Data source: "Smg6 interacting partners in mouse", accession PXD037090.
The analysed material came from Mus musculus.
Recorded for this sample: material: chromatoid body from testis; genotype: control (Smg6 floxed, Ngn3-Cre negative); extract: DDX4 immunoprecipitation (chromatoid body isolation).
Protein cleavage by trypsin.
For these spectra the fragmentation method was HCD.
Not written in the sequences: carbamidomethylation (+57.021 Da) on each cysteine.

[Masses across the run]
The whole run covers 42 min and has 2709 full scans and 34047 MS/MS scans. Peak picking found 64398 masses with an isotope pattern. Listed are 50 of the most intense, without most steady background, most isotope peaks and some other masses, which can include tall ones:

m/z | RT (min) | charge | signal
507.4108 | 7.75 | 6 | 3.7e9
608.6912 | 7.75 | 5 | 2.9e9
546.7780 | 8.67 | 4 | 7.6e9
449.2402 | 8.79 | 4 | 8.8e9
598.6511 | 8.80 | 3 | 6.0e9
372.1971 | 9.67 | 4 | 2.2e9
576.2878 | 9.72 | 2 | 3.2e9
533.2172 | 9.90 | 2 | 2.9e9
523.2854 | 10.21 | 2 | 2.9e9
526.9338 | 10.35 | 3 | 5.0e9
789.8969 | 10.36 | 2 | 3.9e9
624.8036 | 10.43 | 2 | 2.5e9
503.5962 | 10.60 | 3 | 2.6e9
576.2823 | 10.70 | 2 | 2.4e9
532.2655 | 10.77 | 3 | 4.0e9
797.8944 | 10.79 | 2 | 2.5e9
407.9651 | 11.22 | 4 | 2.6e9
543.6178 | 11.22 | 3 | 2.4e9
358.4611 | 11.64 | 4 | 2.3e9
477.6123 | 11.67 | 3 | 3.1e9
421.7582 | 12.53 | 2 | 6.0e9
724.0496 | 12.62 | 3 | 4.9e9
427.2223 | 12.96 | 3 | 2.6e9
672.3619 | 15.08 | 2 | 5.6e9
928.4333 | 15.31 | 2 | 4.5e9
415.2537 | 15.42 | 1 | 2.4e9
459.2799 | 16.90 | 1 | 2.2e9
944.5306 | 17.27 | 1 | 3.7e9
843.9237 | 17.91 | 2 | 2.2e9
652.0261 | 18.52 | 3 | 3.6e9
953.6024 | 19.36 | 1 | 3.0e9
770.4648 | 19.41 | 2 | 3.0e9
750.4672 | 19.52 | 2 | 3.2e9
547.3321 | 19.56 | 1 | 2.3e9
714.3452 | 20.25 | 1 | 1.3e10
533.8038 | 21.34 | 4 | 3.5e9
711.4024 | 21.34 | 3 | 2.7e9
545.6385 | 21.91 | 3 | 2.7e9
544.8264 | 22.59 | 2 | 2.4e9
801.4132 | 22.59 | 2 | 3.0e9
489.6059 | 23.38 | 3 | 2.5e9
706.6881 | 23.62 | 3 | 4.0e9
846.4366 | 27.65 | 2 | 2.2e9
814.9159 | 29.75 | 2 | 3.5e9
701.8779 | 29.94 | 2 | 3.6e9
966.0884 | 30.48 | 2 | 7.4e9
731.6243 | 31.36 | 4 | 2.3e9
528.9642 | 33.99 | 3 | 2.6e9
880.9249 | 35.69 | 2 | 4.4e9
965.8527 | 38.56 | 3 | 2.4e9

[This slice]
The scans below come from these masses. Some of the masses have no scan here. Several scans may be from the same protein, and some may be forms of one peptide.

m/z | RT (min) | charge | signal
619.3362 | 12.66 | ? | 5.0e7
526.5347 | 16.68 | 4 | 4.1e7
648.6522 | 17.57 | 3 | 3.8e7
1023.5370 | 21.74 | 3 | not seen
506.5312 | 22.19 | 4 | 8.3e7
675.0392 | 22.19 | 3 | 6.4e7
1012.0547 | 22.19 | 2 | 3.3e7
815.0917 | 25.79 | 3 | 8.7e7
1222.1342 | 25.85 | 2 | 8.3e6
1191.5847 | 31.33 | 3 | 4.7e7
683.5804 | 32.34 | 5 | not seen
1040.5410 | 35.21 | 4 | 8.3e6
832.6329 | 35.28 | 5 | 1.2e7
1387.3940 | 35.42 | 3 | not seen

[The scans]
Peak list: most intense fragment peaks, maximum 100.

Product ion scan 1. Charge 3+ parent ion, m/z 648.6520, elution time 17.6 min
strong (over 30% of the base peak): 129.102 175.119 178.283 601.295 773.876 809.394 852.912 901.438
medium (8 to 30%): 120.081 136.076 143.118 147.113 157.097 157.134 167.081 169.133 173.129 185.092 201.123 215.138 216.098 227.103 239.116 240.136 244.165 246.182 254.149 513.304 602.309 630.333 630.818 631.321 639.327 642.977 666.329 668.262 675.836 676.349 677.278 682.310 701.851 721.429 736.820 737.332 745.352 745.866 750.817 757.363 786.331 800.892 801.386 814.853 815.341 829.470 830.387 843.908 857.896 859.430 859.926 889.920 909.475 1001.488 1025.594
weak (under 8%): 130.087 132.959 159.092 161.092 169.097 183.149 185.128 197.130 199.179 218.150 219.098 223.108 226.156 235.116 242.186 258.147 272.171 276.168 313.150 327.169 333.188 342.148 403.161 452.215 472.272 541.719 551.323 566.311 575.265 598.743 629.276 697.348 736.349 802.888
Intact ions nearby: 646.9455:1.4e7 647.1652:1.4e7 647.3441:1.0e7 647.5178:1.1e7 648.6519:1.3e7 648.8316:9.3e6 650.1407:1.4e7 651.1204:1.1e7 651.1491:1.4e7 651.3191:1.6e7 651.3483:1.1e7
Proposed peptide: AAPSAGSAAAAAEEEESRLR, probability 0.90
Ions assigned: 852.91 y17++, 601.30 y18+++, 809.39 y16++, 773.88 y15++, 901.44 y18++, 175.12 y1, 801.39 y16-NH3++ 13C, 666.33 y12++, 240.14 b3, 216.10 internal-SAG, 630.82 y11++, 843.91 y17-H2O++, 642.98 precursor-NH3+++, 800.89 y16-NH3++, 701.85 y13++, 327.17 b4, 313.15 internal-PSAG

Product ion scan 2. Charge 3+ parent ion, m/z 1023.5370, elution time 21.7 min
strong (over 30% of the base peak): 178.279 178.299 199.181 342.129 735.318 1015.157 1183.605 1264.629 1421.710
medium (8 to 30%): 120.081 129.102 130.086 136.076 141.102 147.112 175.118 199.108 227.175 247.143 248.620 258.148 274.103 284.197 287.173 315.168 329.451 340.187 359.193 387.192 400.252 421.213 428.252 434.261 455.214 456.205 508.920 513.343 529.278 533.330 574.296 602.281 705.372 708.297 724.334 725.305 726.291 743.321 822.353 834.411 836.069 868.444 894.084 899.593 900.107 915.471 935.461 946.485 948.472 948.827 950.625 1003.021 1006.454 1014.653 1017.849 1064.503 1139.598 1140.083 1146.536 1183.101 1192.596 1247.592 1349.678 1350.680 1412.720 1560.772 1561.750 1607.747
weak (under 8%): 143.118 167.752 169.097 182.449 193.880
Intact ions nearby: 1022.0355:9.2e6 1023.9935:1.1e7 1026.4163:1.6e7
Proposed peptide: ILGSGIYSSSVLHGMVFKKETEGDVTSVK, probability 0.99
Ions assigned: 199.18 a2, 1264.63 y23++, 1183.61 y22++ 13C, 1421.71 y27++, 129.10 y1-H2O, 1183.10 y22++, 227.18 b2, 1139.60 y21++, 1064.50 y10, 359.19 internal-KET, 1192.60 y11, 434.26 y4, 428.25 b5, 1003.02 y18++, 705.37 y7, 1412.72 y27-H2O++, 946.49 y17++, 1349.68 y25++, 533.33 y5, 1017.85 precursor-NH3+++, 136.08 imm(Y), 935.46 y9, 284.20 b3, 147.11 y1, 400.25 a5, 834.41 y8, 120.08 imm(F), 130.09 y1-NH3

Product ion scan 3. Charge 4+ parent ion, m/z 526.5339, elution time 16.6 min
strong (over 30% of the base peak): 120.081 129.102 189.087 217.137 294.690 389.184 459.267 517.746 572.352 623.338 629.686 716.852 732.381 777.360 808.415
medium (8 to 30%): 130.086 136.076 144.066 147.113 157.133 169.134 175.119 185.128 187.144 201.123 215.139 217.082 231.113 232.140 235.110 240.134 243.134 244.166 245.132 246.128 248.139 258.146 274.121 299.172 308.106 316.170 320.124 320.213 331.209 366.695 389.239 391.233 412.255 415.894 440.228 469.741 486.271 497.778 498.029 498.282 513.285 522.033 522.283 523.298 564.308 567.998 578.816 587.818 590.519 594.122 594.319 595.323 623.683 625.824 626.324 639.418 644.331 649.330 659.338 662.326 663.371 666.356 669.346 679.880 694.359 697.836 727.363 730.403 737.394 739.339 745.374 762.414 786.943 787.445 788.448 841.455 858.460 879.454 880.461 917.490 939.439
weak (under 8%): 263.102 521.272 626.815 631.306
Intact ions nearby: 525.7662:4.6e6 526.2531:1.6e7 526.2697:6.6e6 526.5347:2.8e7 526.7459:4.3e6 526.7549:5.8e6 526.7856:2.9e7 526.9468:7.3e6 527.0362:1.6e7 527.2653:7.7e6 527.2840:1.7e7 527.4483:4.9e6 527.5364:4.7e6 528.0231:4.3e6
Proposed peptide: unidentified
Seems to contain ions of: GDFCIQVGR/2 at m/z 526.25, with 175.12 y1, 232.14 y2, 320.12 b3, 331.21 y3, 459.27 y4, 572.35 y5, 732.38 y6, 879.45 y7

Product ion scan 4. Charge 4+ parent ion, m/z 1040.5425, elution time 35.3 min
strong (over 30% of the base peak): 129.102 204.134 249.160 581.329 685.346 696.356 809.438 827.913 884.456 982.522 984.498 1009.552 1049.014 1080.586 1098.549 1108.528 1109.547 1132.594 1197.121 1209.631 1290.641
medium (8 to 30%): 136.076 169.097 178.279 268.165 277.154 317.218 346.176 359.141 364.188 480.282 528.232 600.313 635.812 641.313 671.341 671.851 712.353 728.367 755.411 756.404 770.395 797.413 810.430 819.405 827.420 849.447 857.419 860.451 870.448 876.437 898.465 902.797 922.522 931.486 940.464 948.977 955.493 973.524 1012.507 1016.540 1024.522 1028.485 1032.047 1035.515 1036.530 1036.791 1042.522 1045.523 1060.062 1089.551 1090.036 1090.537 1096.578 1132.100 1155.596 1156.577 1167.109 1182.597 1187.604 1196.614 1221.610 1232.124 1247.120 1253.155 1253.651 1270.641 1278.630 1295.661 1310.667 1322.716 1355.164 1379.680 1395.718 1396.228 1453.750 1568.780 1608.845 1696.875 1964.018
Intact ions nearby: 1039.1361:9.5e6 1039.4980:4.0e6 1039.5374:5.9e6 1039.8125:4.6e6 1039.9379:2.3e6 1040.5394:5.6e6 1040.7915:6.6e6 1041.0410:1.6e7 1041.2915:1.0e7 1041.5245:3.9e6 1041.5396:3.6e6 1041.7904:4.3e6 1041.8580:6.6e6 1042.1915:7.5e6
Proposed peptide: LYSVHQEGNKNVGLDIEAEVPAVKDMLEASILDTYLGK, probability 0.90
Ions assigned: 982.52 y18++, 827.91 b15++, 1098.55 b20++, 1080.59 y10, 809.44 y7, 884.46 b16++, 129.10 y1-H2O, 1009.55 y9, 1049.01 b19++, 1197.12 y22++ 13C, 1209.63 y11, 696.36 y6, 204.13 y2, 249.16 a2, 581.33 y5, 984.50 b18++, 1132.59 y21++ 13C, 685.35 b12++, 1032.05 y19++, 1253.65 y23++ 13C, 317.22 y3, 948.98 b17++, 136.08 imm(Y), 1396.23 y26++ 13C, 635.81 b11++, 1028.49 b9, 770.40 b14++, 1196.61 y22++, 728.37 b6, 1568.78 y14, 268.17 internal-VPA, 277.15 b2, 1132.10 y21++, 940.46 b17-NH3++, 1182.60 b22++, 600.31 b5, 857.42 b7, 480.28 y4, 1322.72 y12, 922.52 y8, 1090.54 b20-NH3++ 13C, 169.10 internal-PA, 819.41 b15-NH3++, 346.18 b3-H2O, 1453.75 y13, 1187.60 y22-H2O++, 1964.02 y18, 973.52 y18-H2O++, 1096.58 y20++, 1395.72 y26++, 1310.67 y24++, 1696.88 y15, 364.19 b3, 1156.58 b10, 1232.12 b23++, 1089.55 b20-H2O++, 1090.04 b20-NH3++, 1253.16 y23++, 902.80 b25+++, 898.47 y16++

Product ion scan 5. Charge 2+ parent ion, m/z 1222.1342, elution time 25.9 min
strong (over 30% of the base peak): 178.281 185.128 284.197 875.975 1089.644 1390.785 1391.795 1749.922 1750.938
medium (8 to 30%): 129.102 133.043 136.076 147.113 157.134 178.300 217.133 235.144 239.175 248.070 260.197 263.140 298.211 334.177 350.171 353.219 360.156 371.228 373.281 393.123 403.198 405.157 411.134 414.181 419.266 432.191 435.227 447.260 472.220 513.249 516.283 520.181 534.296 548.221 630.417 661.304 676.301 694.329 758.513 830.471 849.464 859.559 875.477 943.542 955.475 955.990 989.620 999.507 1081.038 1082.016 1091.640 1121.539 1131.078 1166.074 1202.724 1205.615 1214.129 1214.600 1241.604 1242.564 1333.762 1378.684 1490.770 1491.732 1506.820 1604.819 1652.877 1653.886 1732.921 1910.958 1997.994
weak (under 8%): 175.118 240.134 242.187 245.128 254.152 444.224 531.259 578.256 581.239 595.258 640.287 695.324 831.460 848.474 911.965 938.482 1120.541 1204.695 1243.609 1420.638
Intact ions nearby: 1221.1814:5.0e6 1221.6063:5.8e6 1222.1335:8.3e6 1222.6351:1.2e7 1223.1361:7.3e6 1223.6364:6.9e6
Proposed peptide: IAVYSCPFDGMITETKGTVLIK, probability 0.99
Ions assigned: 284.20 b3, 185.13 b2, 1391.80 y13 13C, 1749.92 y16, 1390.79 y13, 1089.64 y10, 360.16 internal-PFD, 630.42 y6, 136.08 imm(Y), 393.12 internal-YSC-H2O, 1202.72 y11, 260.20 y2, 373.28 y3, 147.11 y1, 129.10 y1-H2O, 859.56 y8, 447.26 b4, 133.04 imm(C(cam)), 875.48 y16++, 694.33 b6, 334.18 internal-AVY, 419.27 a4, 661.30 internal-PFDGMI, 1732.92 y16-NH3, 758.51 y7, 1333.76 y12, 516.28 b5-H2O, 371.23 internal-GTVL, 1653.89 y15 13C, 534.30 b5, 676.30 b6-H2O, 411.13 internal-YSC, 157.13 a2, 1121.54 y20-NH3++, 548.22 internal-PFDGM, 403.20 internal-GMIT, 1652.88 y15, 405.16 internal-CPF, 350.17 internal-VYS, 955.48 y17++, 242.19 y2-H2O

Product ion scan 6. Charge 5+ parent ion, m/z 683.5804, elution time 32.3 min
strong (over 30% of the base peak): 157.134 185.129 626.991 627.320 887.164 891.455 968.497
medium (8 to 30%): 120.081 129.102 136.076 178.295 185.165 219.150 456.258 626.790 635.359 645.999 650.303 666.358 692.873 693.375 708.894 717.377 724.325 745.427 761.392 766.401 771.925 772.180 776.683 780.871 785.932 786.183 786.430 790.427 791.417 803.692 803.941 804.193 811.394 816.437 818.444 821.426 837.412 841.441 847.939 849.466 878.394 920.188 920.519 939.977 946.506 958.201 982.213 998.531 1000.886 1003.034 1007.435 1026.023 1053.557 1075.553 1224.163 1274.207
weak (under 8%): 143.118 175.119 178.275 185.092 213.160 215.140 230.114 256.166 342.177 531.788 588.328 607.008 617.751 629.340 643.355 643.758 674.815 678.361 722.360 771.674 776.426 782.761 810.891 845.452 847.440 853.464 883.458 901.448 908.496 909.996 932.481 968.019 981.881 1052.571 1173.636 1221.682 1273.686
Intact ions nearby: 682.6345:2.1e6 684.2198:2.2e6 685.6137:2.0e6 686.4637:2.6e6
Proposed peptide: AIAGTGANVIVTGGKVADIALHYANKYNIMLVR, probability 0.99
Ions assigned: 157.13 a2, 185.13 b2, 887.16 y24+++, 849.47 y23+++, 920.52 y25+++ 13C, 816.44 y22+++, 1000.89 y28+++, 982.21 y27+++ 13C, 958.20 y26+++, 761.39 y12++, 1224.16 y22++, 1003.03 y17++, 136.08 imm(Y), 745.43 y6, 693.38 y11++ 13C, 1053.56 y30+++, 692.87 y11++, 920.19 y25+++, 1052.57 y18++, 256.17 b3, 910.00 y15++, 230.11 internal-AGT, 782.76 y21+++, 981.88 y27+++, 175.12 y1, 1221.68 y10, 853.46 y14++, 342.18 internal-GANV, 607.01 y15+++, 1273.69 y23++, 1173.64 y21++, 908.50 y7

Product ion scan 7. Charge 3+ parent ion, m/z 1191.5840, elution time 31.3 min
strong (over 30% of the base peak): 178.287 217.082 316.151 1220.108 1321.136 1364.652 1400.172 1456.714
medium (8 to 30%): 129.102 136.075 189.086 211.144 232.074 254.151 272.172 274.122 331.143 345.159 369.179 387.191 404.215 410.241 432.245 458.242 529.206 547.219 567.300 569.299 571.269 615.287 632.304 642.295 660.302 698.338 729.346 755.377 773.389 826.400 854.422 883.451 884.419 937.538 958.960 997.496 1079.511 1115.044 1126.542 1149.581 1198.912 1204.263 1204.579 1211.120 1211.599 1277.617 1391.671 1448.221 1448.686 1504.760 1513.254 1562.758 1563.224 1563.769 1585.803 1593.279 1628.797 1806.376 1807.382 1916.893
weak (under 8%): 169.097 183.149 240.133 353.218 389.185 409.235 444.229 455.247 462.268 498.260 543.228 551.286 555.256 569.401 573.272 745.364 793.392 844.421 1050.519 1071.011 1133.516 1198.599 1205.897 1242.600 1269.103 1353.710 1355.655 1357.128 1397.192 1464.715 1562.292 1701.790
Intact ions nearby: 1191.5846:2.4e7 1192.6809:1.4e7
Proposed peptide: unassigned

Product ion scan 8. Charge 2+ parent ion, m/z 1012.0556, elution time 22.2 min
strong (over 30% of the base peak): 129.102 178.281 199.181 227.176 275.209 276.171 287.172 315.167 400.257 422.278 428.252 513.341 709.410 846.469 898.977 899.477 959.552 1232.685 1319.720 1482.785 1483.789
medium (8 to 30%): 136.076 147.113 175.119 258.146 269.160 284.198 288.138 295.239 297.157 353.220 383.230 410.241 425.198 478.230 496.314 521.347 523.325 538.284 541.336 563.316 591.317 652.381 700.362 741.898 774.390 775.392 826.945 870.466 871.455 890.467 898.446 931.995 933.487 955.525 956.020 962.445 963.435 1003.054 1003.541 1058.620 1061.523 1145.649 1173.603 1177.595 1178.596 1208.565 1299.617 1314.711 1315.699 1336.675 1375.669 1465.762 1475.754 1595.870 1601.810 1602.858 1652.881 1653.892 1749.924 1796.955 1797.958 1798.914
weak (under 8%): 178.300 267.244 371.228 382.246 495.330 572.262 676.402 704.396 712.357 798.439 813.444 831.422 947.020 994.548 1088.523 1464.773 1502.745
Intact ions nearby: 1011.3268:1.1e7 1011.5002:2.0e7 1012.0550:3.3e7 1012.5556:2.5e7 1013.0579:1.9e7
Relative to scan 2, the neutral mass is about 1045.49 Da lighter. Shared peaks include scan 2's b2, b3, b5 and y1. Shifted by that mass, divided by the ion's charge: that scan's y23++ to 741.90 (y13++ here), y25++ to 826.95 (y15++ here), y27++ to 898.98 (y17++ here).
Proposed peptide: ILGSGIYSSSVLHGMVFKK, probability 0.99
Ions assigned: 1483.79 y13 13C, 1482.79 y13, 1319.72 y12, 199.18 a2, 709.41 y6, 846.47 y7, 428.25 b5, 899.48 y17++ 13C, 129.10 y1-H2O, 400.26 a5, 315.17 internal-LGSG, 1232.69 y11, 898.98 y17++, 227.18 b2, 959.55 y8, 513.34 a6, 422.28 y3, 275.21 y2, 276.17 internal-FK, 956.02 y18++ 13C, 1797.96 y17 13C, 1145.65 y10, 1003.54 precursor-NH3++, 284.20 b3, 410.24 b5-H2O, 521.35 y4, 258.15 internal-LGS, 955.53 y18++, 136.08 imm(Y), 1796.96 y17, 541.34 b6, 1058.62 y9, 1653.89 y15 13C, 1003.05 precursor-H2O++, 870.47 y16++, 741.90 y13++, 1652.88 y15, 523.33 b6-H2O, 1595.87 y14, 652.38 y5, 1314.71 b13, 353.22 b4-H2O, 1465.76 y13-NH3, 890.47 y17-NH3++, 826.95 y15++, 288.14 internal-GMV, 425.20 internal-HGMV, 147.11 y1, 371.23 b4, 1464.77 y13-H2O, 704.40 b7, 676.40 a7, 798.44 y14++

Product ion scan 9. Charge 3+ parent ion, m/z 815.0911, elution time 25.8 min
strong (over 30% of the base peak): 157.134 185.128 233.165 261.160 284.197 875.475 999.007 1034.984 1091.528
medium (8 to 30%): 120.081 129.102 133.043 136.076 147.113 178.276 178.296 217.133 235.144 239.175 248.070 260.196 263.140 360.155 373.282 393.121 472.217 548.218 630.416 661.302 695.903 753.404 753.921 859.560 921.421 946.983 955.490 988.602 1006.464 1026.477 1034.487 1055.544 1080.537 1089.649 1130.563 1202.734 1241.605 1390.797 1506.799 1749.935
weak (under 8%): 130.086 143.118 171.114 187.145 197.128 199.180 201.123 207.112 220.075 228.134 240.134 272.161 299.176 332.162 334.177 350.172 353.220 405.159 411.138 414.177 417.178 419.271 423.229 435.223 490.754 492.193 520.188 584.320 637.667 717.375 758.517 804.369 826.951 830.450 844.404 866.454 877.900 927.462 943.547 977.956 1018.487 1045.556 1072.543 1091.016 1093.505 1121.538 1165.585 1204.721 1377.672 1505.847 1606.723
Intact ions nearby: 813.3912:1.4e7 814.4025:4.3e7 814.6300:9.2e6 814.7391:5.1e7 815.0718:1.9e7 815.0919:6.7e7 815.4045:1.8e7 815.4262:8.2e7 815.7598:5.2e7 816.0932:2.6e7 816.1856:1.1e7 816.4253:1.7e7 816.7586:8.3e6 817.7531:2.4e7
Same neutral mass as scan 5, in a different charge state and at about the same time. Shared peaks include scan 5's y7, y8, y10, y11, y13, y16, y16++ and y17++.
Proposed peptide: IAVYSCPFDGMITETKGTVLIK, probability 0.99
Ions assigned: 185.13 b2, 875.48 y16++, 284.20 b3, 999.01 y18++, 157.13 a2, 136.08 imm(Y), 1089.65 y10, 120.08 imm(F), 955.49 y17++, 235.14 internal-VY-CO, 1202.73 y11, 1080.54 y19++, 1390.80 y13, 360.16 internal-PFD, 129.10 y1-H2O, 859.56 y8, 147.11 y1, 630.42 y6, 263.14 internal-VY, 248.07 internal-SC, 260.20 y2, 695.90 y13++, 548.22 internal-PFDGM, 946.98 y17-NH3++, 373.28 y3, 988.60 y9, 661.30 internal-PFDGMI, 1749.94 y16, 133.04 imm(C(cam)), 171.11 internal-AV, 1165.59 y21++, 520.19 internal-CPFD, 826.95 y15++, 977.96 b18-NH3++, 417.18 internal-PFDG, 143.12 internal-AV-CO, 758.52 y7, 130.09 y1-NH3, 492.19 internal-SCPF, 334.18 internal-AVY, 220.08 internal-SC-CO, 350.17 internal-VYS, 187.15 y3++, 332.16 internal-VYS-H2O, 201.12 internal-TV, 405.16 internal-CPF

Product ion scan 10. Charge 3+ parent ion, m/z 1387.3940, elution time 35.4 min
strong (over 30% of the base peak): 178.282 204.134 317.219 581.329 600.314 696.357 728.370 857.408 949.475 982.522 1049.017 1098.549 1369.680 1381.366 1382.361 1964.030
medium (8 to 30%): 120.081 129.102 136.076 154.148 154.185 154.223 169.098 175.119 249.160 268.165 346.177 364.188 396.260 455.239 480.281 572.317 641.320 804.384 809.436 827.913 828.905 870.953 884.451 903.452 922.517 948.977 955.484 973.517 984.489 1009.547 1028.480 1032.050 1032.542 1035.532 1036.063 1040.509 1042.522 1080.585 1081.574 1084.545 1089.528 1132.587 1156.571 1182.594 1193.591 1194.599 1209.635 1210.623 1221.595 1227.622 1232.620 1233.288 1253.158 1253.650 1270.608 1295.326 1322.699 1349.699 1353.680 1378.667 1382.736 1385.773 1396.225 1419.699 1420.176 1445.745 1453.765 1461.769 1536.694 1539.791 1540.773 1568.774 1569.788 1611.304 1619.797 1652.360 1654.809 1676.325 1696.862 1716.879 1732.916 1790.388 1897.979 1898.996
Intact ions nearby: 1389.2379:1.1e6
Proposed peptide: LYSVHQEGNKNVGLDIEAEVPAVKDMLEASILDTYLGK as its M+1 isotope, probability 0.90
Ions assigned: 982.52 y18++, 1098.55 b20++, 1049.02 b19++, 1381.37 precursor-NH3+++, 581.33 y5, 1964.03 y18, 1369.68 b12, 317.22 y3, 204.13 y2, 949.48 b17++ 13C, 600.31 b5, 728.37 b6, 857.41 b7, 696.36 y6, 809.44 y7, 1569.79 y14 13C, 884.45 b16++, 129.10 y1-H2O, 827.91 b15++, 480.28 y4, 1568.77 y14, 984.49 b18++, 1080.59 y10, 1253.65 y23++ 13C, 1040.51 b19-NH3++, 1696.86 y15, 1209.64 y11, 1009.55 y9, 1156.57 b10, 1089.53 b20-H2O++, 1028.48 b9, 1032.05 y19++, 948.98 b17++, 572.32 a5, 1453.77 y13, 268.17 internal-VPA, 136.08 imm(Y), 1322.70 y12, 1654.81 b15, 249.16 a2, 1539.79 b14, 346.18 b3-H2O, 364.19 b3, 1182.59 b22++, 1253.16 y23++, 1270.61 b11, 169.10 internal-PA, 1353.68 b25++, 922.52 y8, 396.26 internal-PAVK, 973.52 y18-H2O++

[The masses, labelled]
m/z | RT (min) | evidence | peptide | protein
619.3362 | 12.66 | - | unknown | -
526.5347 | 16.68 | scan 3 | unknown | -
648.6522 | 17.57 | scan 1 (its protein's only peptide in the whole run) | AAPSAGSAAAAAEEEESRLR | Utp18 (rests on one peptide)
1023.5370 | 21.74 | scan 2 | ILGSGIYSSSVLHGMVFKKETEGDVTSVK | Cct8
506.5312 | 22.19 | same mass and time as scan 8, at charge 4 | ILGSGIYSSSVLHGMVFKK | Cct8
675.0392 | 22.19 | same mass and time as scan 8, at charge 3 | ILGSGIYSSSVLHGMVFKK | Cct8
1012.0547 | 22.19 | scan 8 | ILGSGIYSSSVLHGMVFKK | Cct8
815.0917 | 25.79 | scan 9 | IAVYSCPFDGMITETKGTVLIK | Cct8
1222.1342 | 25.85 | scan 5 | IAVYSCPFDGMITETKGTVLIK | Cct8
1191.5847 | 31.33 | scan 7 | unknown | -
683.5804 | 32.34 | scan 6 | AIAGTGANVIVTGGKVADIALHYANKYNIMLVR | Cct8
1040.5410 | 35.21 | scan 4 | LYSVHQEGNKNVGLDIEAEVPAVKDMLEASILDTYLGK | Cct8
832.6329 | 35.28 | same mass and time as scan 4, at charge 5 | LYSVHQEGNKNVGLDIEAEVPAVKDMLEASILDTYLGK | Cct8
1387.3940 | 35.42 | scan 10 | LYSVHQEGNKNVGLDIEAEVPAVKDMLEASILDTYLGK as its M+1 isotope | Cct8

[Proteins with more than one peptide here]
- Scans 2, 4, 5, 6, 8, 9 and 10: 5 peptides of T-complex protein 1 subunit theta (Cct8, P42932). These scans cover residues 207-235, 239-260, 282-314 and 467-504 of its 548 residues.